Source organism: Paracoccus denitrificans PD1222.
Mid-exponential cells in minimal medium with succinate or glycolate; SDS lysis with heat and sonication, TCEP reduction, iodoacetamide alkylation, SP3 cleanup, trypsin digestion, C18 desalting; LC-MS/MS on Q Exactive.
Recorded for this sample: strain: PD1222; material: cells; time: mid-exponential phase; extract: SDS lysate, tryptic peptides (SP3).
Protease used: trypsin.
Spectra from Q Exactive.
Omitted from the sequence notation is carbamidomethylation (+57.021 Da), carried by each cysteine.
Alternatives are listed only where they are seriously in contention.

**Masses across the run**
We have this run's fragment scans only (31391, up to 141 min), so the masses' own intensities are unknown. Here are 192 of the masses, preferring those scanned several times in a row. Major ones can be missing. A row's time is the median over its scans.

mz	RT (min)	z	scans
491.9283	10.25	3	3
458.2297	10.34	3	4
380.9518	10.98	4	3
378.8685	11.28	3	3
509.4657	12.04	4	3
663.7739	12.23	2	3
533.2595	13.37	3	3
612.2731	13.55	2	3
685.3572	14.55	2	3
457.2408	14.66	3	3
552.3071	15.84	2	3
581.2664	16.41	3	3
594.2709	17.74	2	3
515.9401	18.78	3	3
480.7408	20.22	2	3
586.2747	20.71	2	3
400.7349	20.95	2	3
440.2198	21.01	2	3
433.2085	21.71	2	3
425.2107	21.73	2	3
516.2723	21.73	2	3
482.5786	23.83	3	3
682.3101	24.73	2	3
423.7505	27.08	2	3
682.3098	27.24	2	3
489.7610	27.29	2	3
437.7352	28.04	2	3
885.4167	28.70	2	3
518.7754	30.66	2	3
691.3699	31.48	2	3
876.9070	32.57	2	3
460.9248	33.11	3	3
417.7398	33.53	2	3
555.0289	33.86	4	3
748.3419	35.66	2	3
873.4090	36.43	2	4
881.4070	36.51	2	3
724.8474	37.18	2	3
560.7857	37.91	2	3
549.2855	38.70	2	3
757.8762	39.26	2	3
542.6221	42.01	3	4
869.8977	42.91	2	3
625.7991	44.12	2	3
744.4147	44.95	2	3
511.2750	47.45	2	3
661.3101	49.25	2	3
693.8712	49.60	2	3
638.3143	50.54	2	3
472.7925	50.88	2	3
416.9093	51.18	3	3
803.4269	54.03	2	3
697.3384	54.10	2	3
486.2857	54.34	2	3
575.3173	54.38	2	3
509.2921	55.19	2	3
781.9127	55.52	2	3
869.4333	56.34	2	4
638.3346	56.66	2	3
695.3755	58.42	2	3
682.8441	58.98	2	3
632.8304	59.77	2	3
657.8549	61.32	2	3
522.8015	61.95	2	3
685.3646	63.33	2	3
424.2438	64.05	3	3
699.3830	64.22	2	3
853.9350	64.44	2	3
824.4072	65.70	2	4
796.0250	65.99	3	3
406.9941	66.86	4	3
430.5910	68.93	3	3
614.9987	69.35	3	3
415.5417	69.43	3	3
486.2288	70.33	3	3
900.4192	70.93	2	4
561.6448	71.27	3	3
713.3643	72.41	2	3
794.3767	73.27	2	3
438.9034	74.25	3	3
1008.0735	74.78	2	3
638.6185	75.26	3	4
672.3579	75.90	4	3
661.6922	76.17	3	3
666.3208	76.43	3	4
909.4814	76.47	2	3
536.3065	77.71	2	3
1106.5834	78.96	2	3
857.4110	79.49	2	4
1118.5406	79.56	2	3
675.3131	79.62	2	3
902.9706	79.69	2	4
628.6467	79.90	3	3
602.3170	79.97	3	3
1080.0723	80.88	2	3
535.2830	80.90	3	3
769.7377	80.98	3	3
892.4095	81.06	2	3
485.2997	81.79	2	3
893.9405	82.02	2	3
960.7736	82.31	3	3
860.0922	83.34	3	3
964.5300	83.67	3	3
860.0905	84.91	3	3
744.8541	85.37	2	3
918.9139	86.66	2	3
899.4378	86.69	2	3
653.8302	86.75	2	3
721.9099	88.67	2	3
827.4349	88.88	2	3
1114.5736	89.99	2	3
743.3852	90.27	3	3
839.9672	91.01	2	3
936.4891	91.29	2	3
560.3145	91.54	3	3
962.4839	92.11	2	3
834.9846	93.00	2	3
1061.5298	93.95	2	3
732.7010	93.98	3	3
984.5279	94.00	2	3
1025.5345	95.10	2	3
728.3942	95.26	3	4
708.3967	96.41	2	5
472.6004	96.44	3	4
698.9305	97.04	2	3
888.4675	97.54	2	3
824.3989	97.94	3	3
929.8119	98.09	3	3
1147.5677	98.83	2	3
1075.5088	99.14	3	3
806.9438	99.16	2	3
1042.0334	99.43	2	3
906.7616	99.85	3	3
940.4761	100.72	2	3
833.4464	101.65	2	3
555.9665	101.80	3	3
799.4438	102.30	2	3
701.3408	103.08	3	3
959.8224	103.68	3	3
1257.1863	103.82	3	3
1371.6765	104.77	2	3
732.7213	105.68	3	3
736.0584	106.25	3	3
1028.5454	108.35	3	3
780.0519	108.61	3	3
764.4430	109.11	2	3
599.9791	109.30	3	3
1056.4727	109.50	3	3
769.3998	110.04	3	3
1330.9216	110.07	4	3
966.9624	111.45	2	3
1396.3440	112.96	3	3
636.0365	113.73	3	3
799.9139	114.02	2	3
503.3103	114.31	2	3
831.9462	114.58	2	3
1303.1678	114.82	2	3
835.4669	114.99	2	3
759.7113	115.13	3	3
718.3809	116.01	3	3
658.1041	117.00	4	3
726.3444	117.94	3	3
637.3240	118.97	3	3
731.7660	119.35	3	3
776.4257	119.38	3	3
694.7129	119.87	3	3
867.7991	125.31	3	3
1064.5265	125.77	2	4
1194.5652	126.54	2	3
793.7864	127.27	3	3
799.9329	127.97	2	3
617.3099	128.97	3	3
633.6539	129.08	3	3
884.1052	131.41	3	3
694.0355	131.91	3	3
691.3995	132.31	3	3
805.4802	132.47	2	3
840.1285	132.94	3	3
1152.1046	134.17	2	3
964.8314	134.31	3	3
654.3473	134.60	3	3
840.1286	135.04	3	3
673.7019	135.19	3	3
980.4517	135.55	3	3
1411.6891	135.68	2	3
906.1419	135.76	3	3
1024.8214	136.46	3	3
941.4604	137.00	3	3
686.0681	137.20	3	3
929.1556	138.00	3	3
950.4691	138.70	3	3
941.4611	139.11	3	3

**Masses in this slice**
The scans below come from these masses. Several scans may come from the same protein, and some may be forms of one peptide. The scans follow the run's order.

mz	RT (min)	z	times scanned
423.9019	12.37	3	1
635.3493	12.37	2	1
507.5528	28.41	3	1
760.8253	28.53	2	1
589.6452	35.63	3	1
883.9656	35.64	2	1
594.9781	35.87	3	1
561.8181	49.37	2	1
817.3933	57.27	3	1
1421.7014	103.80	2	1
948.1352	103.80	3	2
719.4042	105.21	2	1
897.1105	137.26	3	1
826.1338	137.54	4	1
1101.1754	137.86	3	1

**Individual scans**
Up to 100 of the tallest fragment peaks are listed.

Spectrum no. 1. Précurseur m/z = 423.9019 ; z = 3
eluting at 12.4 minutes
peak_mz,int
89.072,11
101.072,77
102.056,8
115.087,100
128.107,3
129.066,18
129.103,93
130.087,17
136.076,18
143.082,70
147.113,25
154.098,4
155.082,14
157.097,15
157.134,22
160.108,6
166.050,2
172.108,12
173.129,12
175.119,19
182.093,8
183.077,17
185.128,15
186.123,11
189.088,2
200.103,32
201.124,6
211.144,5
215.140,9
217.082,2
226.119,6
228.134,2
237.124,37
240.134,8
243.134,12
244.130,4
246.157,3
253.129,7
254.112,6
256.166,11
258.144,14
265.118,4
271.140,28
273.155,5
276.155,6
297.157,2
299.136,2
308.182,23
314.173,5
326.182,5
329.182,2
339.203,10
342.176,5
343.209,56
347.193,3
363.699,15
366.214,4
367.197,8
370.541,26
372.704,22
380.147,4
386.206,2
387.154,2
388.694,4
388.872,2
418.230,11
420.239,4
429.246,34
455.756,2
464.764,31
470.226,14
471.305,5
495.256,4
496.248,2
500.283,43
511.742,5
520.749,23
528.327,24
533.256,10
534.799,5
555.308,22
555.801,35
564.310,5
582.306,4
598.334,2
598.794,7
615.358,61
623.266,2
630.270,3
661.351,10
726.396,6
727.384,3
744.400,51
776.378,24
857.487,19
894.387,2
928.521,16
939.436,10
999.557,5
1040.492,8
Fragment ions:
175.119,y1+ +R
246.157,y2+ +A
343.209,y3+ +P
172.108,y3++
471.305,y4+ +K
528.327,y5+ +G
615.358,y6+ +S
308.182,y6++
744.400,y7+ +E
372.704,y7++
857.487,y8+ +L
429.246,y8++
928.521,y9+ +A
464.764,y9++
999.557,y10+ +A
500.283,y10++
564.310,y11++ +Q
143.082,b2+ +AA
271.140,b3+ +Q
342.176,b4+ +A
326.182,y3-NH3+
598.334,y6-NH3+
726.396,y7-H2O+
363.699,y7-H2O++
420.239,y8-H2O++
455.756,y9-H2O++
555.308,y11-H2O++
555.801,y11-NH3++
253.129,b3-H2O+
254.112,b3-NH3+
115.087,a2+
418.230,prec-NH3+++
157.134,int AL-CO
185.128,int AL
186.123,int GK
189.088,int ES-CO
200.103,int AQ
215.140,int LE-CO
217.082,int ES
243.134,int LE
256.166,int AAL
273.155,int SGK
314.173,int ALE
101.072,immonium Q
102.056,immonium E
Top hit: AAQAALESGKPAR (almost certain, 99%)
Source protein: Ribosome-binding ATPase YchF (ychF, A1AYV4)
Probable co-eluting peptide: AGVTYDKDAAEK (3+), giving b2+ 129.066, y1+ 147.113, b3+ 228.134, y2+ 276.155, b4+ 329.182, y3+ 347.193, y5+ 533.256, y6+ 661.351, y7+ 776.378, y9+ 1040.492

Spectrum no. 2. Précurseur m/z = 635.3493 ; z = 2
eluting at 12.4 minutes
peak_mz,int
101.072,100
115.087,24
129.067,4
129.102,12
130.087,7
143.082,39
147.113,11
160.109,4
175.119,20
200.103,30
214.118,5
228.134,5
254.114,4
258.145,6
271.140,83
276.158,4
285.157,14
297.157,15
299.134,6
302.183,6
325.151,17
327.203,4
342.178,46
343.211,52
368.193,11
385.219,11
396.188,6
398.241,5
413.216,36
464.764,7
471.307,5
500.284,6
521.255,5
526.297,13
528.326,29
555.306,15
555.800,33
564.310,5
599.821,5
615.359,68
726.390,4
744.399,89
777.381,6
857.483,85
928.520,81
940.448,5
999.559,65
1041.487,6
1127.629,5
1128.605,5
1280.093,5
The same neutral mass as scan 1, at another charge and at about the same time. The peaks in common include that scan's y6+, y7+, y8+, y9+, y9++, y10+, y10++ and y11++.
Fragment ions:
175.119,y1+ +R
343.211,y3+ +PA
471.307,y4+ +K
528.326,y5+ +G
615.359,y6+ +S
744.399,y7+ +E
857.483,y8+ +L
928.520,y9+ +A
464.764,y9++
999.559,y10+ +A
500.284,y10++
1127.629,y11+ +Q
564.310,y11++
143.082,b2+ +AA
271.140,b3+ +Q
342.178,b4+ +A
413.216,b5+ +A
526.297,b6+ +L
726.390,y7-H2O+
555.306,y11-H2O++
555.800,y11-NH3++
254.114,b3-NH3+
325.151,b4-NH3+
396.188,b5-NH3+
115.087,a2+
385.219,a5+
200.103,int AQ
101.072,immonium Q
Top hit: AAQAALESGKPAR (almost certain, 99%)
Source protein: Ribosome-binding ATPase YchF (ychF, A1AYV4)

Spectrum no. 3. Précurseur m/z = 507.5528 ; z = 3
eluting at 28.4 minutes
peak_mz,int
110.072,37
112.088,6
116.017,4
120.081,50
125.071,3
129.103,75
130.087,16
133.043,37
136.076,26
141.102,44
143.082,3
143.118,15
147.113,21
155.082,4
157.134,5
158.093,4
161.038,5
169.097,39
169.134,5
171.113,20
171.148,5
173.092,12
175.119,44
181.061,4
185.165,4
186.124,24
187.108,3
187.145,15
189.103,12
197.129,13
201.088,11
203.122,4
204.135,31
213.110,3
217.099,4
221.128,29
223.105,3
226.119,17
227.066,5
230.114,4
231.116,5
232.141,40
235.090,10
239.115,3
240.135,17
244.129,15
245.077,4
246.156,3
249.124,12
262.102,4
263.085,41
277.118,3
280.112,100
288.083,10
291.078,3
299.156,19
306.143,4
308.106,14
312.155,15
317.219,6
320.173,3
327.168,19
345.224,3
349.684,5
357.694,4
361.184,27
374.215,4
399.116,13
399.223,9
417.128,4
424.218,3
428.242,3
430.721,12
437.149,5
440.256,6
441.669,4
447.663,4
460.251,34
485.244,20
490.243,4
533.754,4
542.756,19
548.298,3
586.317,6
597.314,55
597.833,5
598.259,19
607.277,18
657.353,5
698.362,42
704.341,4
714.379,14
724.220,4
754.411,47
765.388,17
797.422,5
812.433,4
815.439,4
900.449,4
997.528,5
Fragment ions:
175.119,y1+ +R
232.141,y2+ +G
361.184,y3+ +E
460.251,y4+ +V
597.314,y5+ +H
299.156,y5++
698.362,y6+ +T
349.684,y6++
797.422,y7+ +V
399.223,y7++
485.244,y9++ +GD
542.756,y10++ +D
607.277,y11++ +E
308.106,b2+ +CF
437.149,b3+ +E
724.220,b6+ +DGD
158.093,y1-NH3+
533.754,y10-H2O++
598.259,y11-H2O++
133.043,a1+
280.112,a2+
227.066,int ED-H2O
239.115,int TH
245.077,int ED
249.124,int FE-CO
277.118,int FE
288.083,int DGD
417.128,int EDGD
110.072,immonium H
112.088,immonium R-NH3
120.081,immonium F
Top hit: CFEDGDVTHVEGR (almost certain, 99%)
Source protein: Ribosome-binding ATPase YchF (ychF, A1AYV4)

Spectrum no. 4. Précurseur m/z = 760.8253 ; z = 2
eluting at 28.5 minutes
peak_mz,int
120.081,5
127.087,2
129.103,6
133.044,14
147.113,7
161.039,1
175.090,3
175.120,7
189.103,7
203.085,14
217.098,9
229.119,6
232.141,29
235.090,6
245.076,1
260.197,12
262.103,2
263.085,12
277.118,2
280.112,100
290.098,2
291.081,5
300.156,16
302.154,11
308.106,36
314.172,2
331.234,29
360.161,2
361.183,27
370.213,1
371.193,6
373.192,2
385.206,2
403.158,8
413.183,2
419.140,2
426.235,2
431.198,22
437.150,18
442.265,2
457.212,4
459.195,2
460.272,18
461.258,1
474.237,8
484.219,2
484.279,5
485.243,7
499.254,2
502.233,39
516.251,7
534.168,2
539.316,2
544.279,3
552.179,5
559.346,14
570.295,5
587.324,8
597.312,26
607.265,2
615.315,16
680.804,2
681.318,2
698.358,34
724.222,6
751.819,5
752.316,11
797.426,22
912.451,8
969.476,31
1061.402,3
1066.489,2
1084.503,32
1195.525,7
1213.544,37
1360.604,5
Same neutral mass as scan 3, in a different charge state and at about the same time. Recurring here: that scan's b6+, y1+, y2+, y3+, y5+, y6+, y7+ and y9++.
Fragment ions:
175.120,y1+ +R
232.141,y2+ +G
361.183,y3+ +E
597.312,y5+ +HV
698.358,y6+ +T
797.426,y7+ +V
912.451,y8+ +D
969.476,y9+ +G
485.243,y9++
1084.503,y10+ +D
1213.544,y11+ +E
1360.604,y12+ +F
680.804,y12++
308.106,b2+ +CF
437.150,b3+ +E
552.179,b4+ +D
724.222,b6+ +GD
1061.402,b9+ +VTH
1066.489,y10-H2O+
1195.525,y11-H2O+
290.098,b2-H2O+
419.140,b3-H2O+
534.168,b4-H2O+
133.044,a1+
280.112,a2+
751.819,prec-H2O++
752.316,prec-NH3++
229.119,int VE
245.076,int ED
277.118,int FE
120.081,immonium F
Top hit: CFEDGDVTHVEGR (almost certain, 99%)
Source protein: Ribosome-binding ATPase YchF (ychF, A1AYV4)

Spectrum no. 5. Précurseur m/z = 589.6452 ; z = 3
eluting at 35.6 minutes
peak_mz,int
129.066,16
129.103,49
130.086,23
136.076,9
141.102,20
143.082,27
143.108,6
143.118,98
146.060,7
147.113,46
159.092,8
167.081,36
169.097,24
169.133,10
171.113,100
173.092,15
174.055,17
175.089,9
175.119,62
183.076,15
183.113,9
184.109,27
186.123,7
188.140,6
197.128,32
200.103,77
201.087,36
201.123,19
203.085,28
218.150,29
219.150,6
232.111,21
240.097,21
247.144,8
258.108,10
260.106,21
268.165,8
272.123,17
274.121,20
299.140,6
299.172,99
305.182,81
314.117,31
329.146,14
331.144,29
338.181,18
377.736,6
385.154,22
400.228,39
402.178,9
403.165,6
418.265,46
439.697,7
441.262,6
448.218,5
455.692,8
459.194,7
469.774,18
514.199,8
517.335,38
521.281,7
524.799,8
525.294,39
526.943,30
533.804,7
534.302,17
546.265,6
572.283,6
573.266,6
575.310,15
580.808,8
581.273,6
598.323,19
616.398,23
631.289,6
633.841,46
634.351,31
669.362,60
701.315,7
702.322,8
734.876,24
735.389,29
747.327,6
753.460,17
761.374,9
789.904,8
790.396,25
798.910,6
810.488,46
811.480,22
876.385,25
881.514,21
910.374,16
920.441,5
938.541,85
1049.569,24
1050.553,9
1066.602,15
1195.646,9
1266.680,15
Fragment ions:
147.113,y1+ +K
218.150,y2+ +A
305.182,y3+ +S
418.265,y4+ +I
517.335,y5+ +V
616.398,y6+ +V
753.460,y7+ +H
810.488,y8+ +G
881.514,y9+ +A
441.262,y9++
938.541,y10+ +G
469.774,y10++
1066.602,y11+ +Q
533.804,y11++
1195.646,y12+ +E
598.323,y12++
1266.680,y13+ +A
633.841,y13++
669.362,y14++ +A
734.876,y15++ +M
798.910,y16++ +Q
171.113,b2+ +VA
299.172,b3+ +Q
572.283,b6+ +MAA
129.103,y1-H2O+
130.086,y1-NH3+
201.123,y2-NH3+
1049.569,y11-NH3+
524.799,y11-H2O++
525.294,y11-NH3++
789.904,y16-H2O++
790.396,y16-NH3++
143.118,a2+
129.066,int GA
143.082,int AA
173.092,int AE-CO
175.089,int MA-CO
183.076,int AE-H2O
200.103,int AQ
201.087,int AE
203.085,int MA
232.111,int QM-CO
240.097,int EQ-H2O
258.108,int EQ
260.106,int QM
272.123,int AAE
274.121,int MAA
329.146,int AEQ
331.144,int AQM
402.178,int AQMA
403.165,int MAAE
Top hit: VAQMAAEQGAGHVVISAK (almost certain, 99%)
Source protein: Ribosome-binding ATPase YchF (ychF, A1AYV4)

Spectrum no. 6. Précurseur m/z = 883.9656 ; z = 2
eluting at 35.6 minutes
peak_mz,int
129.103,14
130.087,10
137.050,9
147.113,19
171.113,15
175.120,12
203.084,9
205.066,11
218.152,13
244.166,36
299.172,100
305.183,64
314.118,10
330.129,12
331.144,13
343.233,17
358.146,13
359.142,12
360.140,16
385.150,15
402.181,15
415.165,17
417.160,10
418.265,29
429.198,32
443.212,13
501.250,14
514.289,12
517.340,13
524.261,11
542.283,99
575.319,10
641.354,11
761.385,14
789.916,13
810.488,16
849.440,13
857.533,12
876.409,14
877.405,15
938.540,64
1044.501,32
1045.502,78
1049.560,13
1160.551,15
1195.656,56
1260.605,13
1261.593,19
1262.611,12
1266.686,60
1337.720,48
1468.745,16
The same neutral mass as scan 5, at another charge and at about the same time. Shared peaks include that scan's y2+, y3+, y4+, y5+, y8+, y10+, y12+ and y13+.
Fragment ions:
147.113,y1+ +K
218.152,y2+ +A
305.183,y3+ +S
418.265,y4+ +I
517.340,y5+ +V
810.488,y8+ +GHV
938.540,y10+ +GA
1195.656,y12+ +EQ
1266.686,y13+ +A
1337.720,y14+ +A
1468.745,y15+ +M
171.113,b2+ +VA
299.172,b3+ +Q
501.250,b5+ +MA
129.103,y1-H2O+
130.087,y1-NH3+
1049.560,y11-NH3+
789.916,y16-H2O++
203.084,int MA
331.144,int AQM
402.181,int AQMA
Top hit: VAQMAAEQGAGHVVISAK (almost certain, 99%)
Source protein: Ribosome-binding ATPase YchF (ychF, A1AYV4)

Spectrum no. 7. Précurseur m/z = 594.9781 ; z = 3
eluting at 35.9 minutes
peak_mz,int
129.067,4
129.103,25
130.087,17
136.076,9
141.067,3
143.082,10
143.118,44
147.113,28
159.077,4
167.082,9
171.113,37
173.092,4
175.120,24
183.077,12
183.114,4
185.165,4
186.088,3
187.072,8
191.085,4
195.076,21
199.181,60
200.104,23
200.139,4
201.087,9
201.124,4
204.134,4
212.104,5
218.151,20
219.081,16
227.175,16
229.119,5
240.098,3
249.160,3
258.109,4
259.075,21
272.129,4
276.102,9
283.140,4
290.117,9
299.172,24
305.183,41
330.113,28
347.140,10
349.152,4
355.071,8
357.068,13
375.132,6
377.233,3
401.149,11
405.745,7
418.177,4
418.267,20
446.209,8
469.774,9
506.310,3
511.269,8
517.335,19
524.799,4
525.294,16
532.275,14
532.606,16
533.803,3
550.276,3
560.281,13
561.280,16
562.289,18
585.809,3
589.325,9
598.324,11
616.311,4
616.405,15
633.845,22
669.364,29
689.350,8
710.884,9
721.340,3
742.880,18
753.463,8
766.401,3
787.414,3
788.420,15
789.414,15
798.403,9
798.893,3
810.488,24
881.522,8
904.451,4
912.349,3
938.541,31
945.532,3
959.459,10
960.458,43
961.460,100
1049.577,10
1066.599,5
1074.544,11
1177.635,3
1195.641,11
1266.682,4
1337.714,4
Against scan 6, the neutral mass is about 16.00 Da heavier. The peaks in common include that scan's y3+, y4+, y5+, y8+, y10+, y12+, y13+ and y14+.
Fragment ions:
147.113,y1+ +K
218.151,y2+ +A
305.183,y3+ +S
418.267,y4+ +I
517.335,y5+ +V
616.405,y6+ +V
753.463,y7+ +H
377.233,y7++
810.488,y8+ +G
405.745,y8++
881.522,y9+ +A
938.541,y10+ +G
469.774,y10++
1066.599,y11+ +Q
533.803,y11++
1195.641,y12+ +E
598.324,y12++
1266.682,y13+ +A
633.845,y13++
1337.714,y14+ +A
669.364,y14++
742.880,y15++ +M(+15.99)
171.113,b2+ +VA
299.172,b3+ +Q
446.209,b4+ +M(+15.99)
129.103,y1-H2O+
130.087,y1-NH3+
200.139,y2-H2O+
201.124,y2-NH3+
1049.577,y11-NH3+
524.799,y11-H2O++
525.294,y11-NH3++
1177.635,y12-H2O+
589.325,y12-H2O++
710.884,y15-CH4SO++
798.403,y16-NH3++
143.118,a2+
129.067,int GA
141.067,int SA-H2O
143.082,int AA
159.077,int SA
173.092,int AE-CO
183.077,int AE-H2O
186.088,int QG
191.085,int M(+15.99)A-CO
200.104,int AQ
201.087,int AE
219.081,int M(+15.99)A
240.098,int EQ-H2O
258.109,int EQ
276.102,int QM(+15.99)
290.117,int M(+15.99)AA
347.140,int AQM(+15.99)
418.177,int AQM(+15.99)A
Top hit: VAQM(+15.99)AAEQGAGHVVISAK (almost certain, 99%)
Source protein: Ribosome-binding ATPase YchF (ychF, A1AYV4)

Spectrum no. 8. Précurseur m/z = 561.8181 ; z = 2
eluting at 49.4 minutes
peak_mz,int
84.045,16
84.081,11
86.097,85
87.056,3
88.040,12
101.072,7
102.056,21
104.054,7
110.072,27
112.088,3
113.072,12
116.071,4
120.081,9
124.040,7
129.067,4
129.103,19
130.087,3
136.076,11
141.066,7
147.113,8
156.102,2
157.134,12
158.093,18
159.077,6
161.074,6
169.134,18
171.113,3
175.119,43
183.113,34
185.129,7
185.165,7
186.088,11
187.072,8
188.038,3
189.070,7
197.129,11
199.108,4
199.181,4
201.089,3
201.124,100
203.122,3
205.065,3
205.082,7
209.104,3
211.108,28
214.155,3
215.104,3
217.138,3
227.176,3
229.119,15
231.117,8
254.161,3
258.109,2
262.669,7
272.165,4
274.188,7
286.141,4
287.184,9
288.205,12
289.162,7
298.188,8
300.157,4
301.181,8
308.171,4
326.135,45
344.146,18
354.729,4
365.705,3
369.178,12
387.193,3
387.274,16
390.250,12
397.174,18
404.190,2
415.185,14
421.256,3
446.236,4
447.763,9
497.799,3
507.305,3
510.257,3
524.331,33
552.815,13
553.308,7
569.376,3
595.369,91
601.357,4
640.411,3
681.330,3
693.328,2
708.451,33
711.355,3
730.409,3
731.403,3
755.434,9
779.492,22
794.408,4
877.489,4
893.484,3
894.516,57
Fragment ions:
175.119,y1+ +R
288.205,y2+ +L
387.274,y3+ +V
524.331,y4+ +H
595.369,y5+ +A
298.188,y5++
708.451,y6+ +I
354.729,y6++
779.492,y7+ +A
390.250,y7++
894.516,y8+ +D
447.763,y8++
229.119,b2+ +EV
344.146,b3+ +D
415.185,b4+ +A
158.093,y1-NH3+
507.305,y4-NH3+
877.489,y8-NH3+
211.108,b2-H2O+
326.135,b3-H2O+
397.174,b4-H2O+
510.257,b5-H2O+
102.056,a1+
201.124,a2+
552.815,prec-H2O++
553.308,prec-NH3++
157.134,int AI-CO
159.077,int DA-CO
185.129,int AI
187.072,int DA
209.104,int AH
215.104,int VD
286.141,int VDA
300.157,int DAI
308.171,int AHV
421.256,int IAHV
84.045,immonium E-H2O
86.097,immonium L/I
88.040,immonium D
110.072,immonium H
112.088,immonium R-NH3
Top hit: EVDAIAHVLR (almost certain, 99%)
Source protein: Ribosome-binding ATPase YchF (ychF, A1AYV4)

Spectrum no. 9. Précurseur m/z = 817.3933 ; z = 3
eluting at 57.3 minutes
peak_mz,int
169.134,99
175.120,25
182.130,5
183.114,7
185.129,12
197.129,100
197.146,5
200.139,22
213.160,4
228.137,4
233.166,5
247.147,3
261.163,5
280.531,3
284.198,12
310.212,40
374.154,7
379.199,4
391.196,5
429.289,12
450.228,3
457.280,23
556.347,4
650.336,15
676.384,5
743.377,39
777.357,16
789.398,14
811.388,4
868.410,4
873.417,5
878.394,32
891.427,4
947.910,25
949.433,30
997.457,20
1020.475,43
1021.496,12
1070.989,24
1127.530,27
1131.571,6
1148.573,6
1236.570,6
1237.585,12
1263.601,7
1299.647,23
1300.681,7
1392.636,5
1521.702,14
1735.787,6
Fragment ions:
175.120,y1+ +R
391.196,y3+ +SE
777.357,y7+
878.394,y8+ +T
949.433,y9+ +A
1020.475,y10+ +A
1148.573,y11+ +K
1263.601,y12+ +D
1392.636,y13+ +E
1521.702,y14+ +E
947.910,y17++ +CNV
997.457,y18++ +V
1070.989,y19++ +F
1127.530,y20++ +L
197.129,b2+ +PV
310.212,b3+ +L
457.280,b4+ +F
556.347,b5+ +V
1021.496,b19-H2O++
169.134,a2+
429.289,a4+
811.388,prec-H2O+++
200.139,int KA
213.160,int VL
233.166,int LF-CO
247.147,int FV
261.163,int LF
Top hit: PVLFVCNVEEDKAATGNSQSER (almost certain, 99%)
Source protein: Ribosome-binding ATPase YchF (ychF, A1AYV4)

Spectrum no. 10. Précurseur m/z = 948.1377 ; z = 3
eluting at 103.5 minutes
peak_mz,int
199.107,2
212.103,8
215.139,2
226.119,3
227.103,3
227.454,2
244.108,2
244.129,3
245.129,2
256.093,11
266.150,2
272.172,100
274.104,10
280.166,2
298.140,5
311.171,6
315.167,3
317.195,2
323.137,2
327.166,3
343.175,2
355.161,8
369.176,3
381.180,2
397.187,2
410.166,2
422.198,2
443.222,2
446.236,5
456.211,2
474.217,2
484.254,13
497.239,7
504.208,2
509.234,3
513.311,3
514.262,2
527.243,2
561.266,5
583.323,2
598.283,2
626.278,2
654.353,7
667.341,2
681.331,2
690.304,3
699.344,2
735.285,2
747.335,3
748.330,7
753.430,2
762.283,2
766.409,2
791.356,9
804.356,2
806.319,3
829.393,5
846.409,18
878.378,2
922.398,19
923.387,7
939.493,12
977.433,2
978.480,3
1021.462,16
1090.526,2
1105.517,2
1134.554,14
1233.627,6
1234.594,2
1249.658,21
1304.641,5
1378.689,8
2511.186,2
Fragment ions:
272.172,y2+ +PR
484.254,y4+ +PD
583.323,y5+ +V
654.353,y6+ +A
753.430,y7+ +V
939.493,y9+ +GE
1249.658,y12+ +PNV
1378.689,y13+ +E
244.129,b3+ +TAA
315.167,b4+ +A
443.222,b5+ +Q
514.262,b6+ +A
699.344,b8+ +AN
846.409,b9+ +F
1090.526,b11+ +PF
2511.186,y23-NH3+
226.119,b3-H2O+
497.239,b6-NH3+
681.331,b8-H2O+
829.393,b9-NH3+
199.107,int EP-CO
212.103,int PN
215.139,int TI
227.103,int EP
245.129,int FP
311.171,int PNV
748.330,int PFCTIE
Top hit: TAAAQAANFPFCTIEPNVGEVAVPDPR (highly likely, 90%)
Source protein: Ribosome-binding ATPase YchF (ychF, A1AYV4)

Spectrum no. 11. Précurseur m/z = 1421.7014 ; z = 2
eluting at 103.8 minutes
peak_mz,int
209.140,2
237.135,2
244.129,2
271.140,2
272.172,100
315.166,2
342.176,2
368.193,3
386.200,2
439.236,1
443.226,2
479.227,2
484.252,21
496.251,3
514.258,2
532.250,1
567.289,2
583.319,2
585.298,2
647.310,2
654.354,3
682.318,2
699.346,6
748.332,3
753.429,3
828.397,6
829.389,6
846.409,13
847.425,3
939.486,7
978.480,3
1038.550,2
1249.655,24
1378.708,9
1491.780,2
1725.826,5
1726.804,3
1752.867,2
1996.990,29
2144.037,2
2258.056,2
The same neutral mass as scan 10, in a different charge state and at about the same time. The peaks in common include that scan's y2+, y4+, y5+, y6+, y7+, y9+, y12+ and y13+.
Fragment ions:
272.172,y2+ +PR
484.252,y4+ +PD
583.319,y5+ +V
654.354,y6+ +A
753.429,y7+ +V
939.486,y9+ +GE
1038.550,y10+ +V
1249.655,y12+ +PN
1378.708,y13+ +E
1491.780,y14+ +I
1752.867,y16+ +CT
1996.990,y18+ +PF
2144.037,y19+ +F
2258.056,y20+ +N
244.129,b3+ +TAA
315.166,b4+ +A
443.226,b5+ +Q
514.258,b6+ +A
585.298,b7+ +A
699.346,b8+ +N
846.409,b9+ +F
496.251,b6-H2O+
567.289,b7-H2O+
682.318,b8-NH3+
828.397,b9-H2O+
829.389,b9-NH3+
271.140,int AAQ
342.176,int AAAQ
368.193,int PNVG
748.332,int PFCTIE
Top hit: TAAAQAANFPFCTIEPNVGEVAVPDPR (almost certain, 99%)
Source protein: Ribosome-binding ATPase YchF (ychF, A1AYV4)

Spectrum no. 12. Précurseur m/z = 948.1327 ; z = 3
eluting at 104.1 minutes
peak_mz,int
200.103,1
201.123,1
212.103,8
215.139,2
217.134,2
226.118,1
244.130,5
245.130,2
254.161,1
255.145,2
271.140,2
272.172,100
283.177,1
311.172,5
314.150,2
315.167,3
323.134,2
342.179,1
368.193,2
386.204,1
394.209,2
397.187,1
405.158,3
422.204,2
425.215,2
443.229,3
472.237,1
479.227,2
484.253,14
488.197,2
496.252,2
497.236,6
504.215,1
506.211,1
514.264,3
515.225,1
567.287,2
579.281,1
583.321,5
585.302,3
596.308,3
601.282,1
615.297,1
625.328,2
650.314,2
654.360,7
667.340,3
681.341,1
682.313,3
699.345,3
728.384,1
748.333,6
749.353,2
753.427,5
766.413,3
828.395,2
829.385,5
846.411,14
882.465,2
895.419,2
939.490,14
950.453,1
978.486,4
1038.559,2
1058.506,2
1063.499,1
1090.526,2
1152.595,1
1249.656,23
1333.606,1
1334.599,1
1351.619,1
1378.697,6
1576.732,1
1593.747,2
The same neutral mass as scan 11, at another charge and at about the same time. Shared peaks include scan 11's y4+, y5+, y6+, y7+, y9+, y10+, y12+ and y13+.
Fragment ions:
272.172,y2+ +PR
484.253,y4+ +PD
583.321,y5+ +V
654.360,y6+ +A
753.427,y7+ +V
882.465,y8+ +E
939.490,y9+ +G
1038.559,y10+ +V
1152.595,y11+ +N
1249.656,y12+ +P
625.328,y12++
1378.697,y13+ +E
244.130,b3+ +TAA
315.167,b4+ +A
443.229,b5+ +Q
514.264,b6+ +A
585.302,b7+ +A
699.345,b8+ +N
846.411,b9+ +F
1090.526,b11+ +PF
1351.619,b13+ +CT
1593.747,b15+ +IE
254.161,y2-H2O+
255.145,y2-NH3+
226.118,b3-H2O+
425.215,b5-H2O+
496.252,b6-H2O+
497.236,b6-NH3+
567.287,b7-H2O+
681.341,b8-H2O+
682.313,b8-NH3+
828.395,b9-H2O+
829.385,b9-NH3+
1333.606,b13-H2O+
1334.599,b13-NH3+
1576.732,b15-NH3+
200.103,int AQ
212.103,int PN
215.139,int TI
217.134,int FP-CO
245.130,int FP
271.140,int AAQ
311.172,int PNV
342.179,int AAAQ
368.193,int PNVG
405.158,int PFC
504.215,int CTIE
506.211,int PFCT
596.308,int PNVGEV
748.333,int PFCTIE
Top hit: TAAAQAANFPFCTIEPNVGEVAVPDPR (almost certain, 99%)
Source protein: Ribosome-binding ATPase YchF (ychF, A1AYV4)

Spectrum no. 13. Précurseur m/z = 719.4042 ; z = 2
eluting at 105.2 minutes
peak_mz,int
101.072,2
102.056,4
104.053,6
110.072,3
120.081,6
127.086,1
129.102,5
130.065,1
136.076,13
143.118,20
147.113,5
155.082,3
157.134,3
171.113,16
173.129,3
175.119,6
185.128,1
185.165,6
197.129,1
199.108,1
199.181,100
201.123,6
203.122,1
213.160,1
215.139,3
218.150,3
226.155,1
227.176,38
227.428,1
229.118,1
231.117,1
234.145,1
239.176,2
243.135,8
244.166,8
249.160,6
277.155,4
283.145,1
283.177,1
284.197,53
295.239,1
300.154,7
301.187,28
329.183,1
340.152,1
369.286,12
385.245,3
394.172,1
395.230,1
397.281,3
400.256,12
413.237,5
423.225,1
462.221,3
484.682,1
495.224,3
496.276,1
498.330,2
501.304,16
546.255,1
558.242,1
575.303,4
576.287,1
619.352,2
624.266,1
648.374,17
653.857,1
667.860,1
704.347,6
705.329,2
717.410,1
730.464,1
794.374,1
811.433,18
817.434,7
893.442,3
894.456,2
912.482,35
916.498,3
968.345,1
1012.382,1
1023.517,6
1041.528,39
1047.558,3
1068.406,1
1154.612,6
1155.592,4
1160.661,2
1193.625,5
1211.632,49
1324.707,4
Fragment ions:
147.113,y1+ +K
244.166,y2+ +P
301.187,y3+ +G
400.256,y4+ +V
501.304,y5+ +T
648.374,y6+ +F
811.433,y7+ +Y
912.482,y8+ +T
1041.528,y9+ +E
1154.612,y10+ +L
1211.632,y11+ +G
1324.707,y12+ +L
227.176,b2+ +LL
284.197,b3+ +G
397.281,b4+ +L
129.102,y1-H2O+
226.155,y2-H2O+
283.177,y3-H2O+
1023.517,y9-H2O+
1193.625,y11-H2O+
653.857,y12-H2O++
199.181,a2+
369.286,a4+
127.086,int GP-CO
143.118,int LG-CO
155.082,int GP
171.113,int LG
173.129,int TV-CO
201.123,int TV
215.139,int LE-CO
243.135,int LE
300.154,int GLE
413.237,int LGLE
102.056,immonium E
120.081,immonium F
136.076,immonium Y
Top hit: LLGLETYFTVGPK (almost certain, 99%)
Source protein: Ribosome-binding ATPase YchF (ychF, A1AYV4)

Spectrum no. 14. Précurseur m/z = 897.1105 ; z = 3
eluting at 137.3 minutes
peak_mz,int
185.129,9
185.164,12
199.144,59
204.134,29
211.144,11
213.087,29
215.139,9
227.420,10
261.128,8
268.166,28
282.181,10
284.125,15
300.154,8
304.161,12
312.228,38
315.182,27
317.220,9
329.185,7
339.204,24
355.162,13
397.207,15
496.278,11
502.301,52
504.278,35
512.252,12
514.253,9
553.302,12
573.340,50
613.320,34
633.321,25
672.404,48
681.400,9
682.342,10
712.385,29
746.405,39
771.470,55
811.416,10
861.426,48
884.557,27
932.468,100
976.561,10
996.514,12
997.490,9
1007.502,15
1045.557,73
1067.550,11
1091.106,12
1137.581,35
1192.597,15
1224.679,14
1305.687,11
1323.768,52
Fragment ions:
304.161,y2+ +ER
504.278,y4+ +SI
633.321,y5+ +E
746.405,y6+ +L
861.426,y7+ +D
932.468,y8+ +A
1045.557,y9+ +I
1192.597,y10+ +M(+15.99)
496.278,b5+
682.342,b7+ +DA
1007.502,b10-H2O+
282.181,int PIA
300.154,int IAD
397.207,int DPIA
Top hit: VDPIADAETIETELM(+15.99)IADLESIER (highly likely, 90%)
Source protein: Ribosome-binding ATPase YchF (ychF, A1AYV4)

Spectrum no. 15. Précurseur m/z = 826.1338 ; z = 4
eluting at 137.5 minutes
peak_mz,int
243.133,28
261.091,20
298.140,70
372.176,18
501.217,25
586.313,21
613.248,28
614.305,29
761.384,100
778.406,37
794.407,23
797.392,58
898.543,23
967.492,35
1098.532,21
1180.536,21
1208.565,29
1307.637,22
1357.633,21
Fragment ions:
797.392,y7+
967.492,y9+ +GL
1098.532,y10+ +M
1180.536,y21++
243.133,b2+ +IE
372.176,b3+ +E
501.217,b4+ +E
614.305,b5+ +I
298.140,int PAE
613.248,int PAEEAD
Top hit: IEEEISQLPAEEADMFLEEMGLHEAGLDR (highly likely, 90%)
Source protein: Ribosome-binding ATPase YchF (ychF, A1AYV4)

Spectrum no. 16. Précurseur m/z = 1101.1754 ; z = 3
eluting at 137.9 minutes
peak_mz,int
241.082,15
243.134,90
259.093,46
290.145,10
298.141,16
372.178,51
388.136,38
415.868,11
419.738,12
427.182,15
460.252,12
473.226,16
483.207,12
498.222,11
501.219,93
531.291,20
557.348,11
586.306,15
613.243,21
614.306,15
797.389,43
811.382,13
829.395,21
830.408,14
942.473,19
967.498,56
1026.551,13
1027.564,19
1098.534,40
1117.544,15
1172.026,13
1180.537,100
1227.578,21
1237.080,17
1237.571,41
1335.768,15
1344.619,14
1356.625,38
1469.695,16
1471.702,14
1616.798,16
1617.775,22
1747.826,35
Same neutral mass as scan 15, at another charge and at about the same time. Recurring here: scan 15's b2+, b3+, b4+, b5+, y7+, y9+, y10+ and y21++.
Fragment ions:
290.145,y2+ +DR
460.252,y4+ +GL
531.291,y5+ +A
797.389,y7+ +HE
967.498,y9+ +GL
1098.534,y10+ +M
1227.578,y11+ +E
1356.625,y12+ +E
1469.695,y13+ +L
1616.798,y14+ +F
1747.826,y15+ +M
1180.537,y21++
1237.080,y22++ +L
1344.619,y24++ +SQ
243.134,b2+ +IE
372.178,b3+ +E
501.219,b4+ +E
614.306,b5+ +I
829.395,b7+ +SQ
942.473,b8+ +L
1172.026,y21-NH3++
483.207,b4-H2O+
811.382,b7-H2O+
473.226,a4+
586.306,a5+
241.082,int EE-H2O
259.093,int EE
298.141,int PAE
388.136,int EEE
427.182,int PAEE
498.222,int PAEEA
613.243,int PAEEAD
1237.571,y22++ isotope
Top hit: IEEEISQLPAEEADMFLEEMGLHEAGLDR (almost certain, 99%)
Source protein: Ribosome-binding ATPase YchF (ychF, A1AYV4)

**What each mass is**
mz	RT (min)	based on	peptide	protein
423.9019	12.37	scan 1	AAQAALESGKPAR	ychF
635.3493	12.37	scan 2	AAQAALESGKPAR	ychF
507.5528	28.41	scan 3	CFEDGDVTHVEGR	ychF
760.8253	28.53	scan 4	CFEDGDVTHVEGR	ychF
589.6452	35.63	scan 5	VAQMAAEQGAGHVVISAK	ychF
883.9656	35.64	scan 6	VAQMAAEQGAGHVVISAK	ychF
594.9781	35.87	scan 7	VAQM(+15.99)AAEQGAGHVVISAK	ychF
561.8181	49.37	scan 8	EVDAIAHVLR	ychF
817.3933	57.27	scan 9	PVLFVCNVEEDKAATGNSQSER	ychF
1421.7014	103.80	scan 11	TAAAQAANFPFCTIEPNVGEVAVPDPR	ychF
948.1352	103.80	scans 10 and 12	TAAAQAANFPFCTIEPNVGEVAVPDPR	ychF
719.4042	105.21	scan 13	LLGLETYFTVGPK	ychF
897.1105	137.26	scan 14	VDPIADAETIETELM(+15.99)IADLESIER	ychF
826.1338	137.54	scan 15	IEEEISQLPAEEADMFLEEMGLHEAGLDR	ychF
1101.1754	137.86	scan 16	IEEEISQLPAEEADMFLEEMGLHEAGLDR	ychF

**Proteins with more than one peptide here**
- Scans 1, 2, 3, 4, 5, 6, 7, 8, 9, 10, 11, 12, 13, 14, 15 and 16: 9 peptides of Ribosome-binding ATPase YchF (ychF, A1AYV4). These scans cover residues 25-51, 97-143, 168-180, 202-270 and 278-290 of its 365 residues.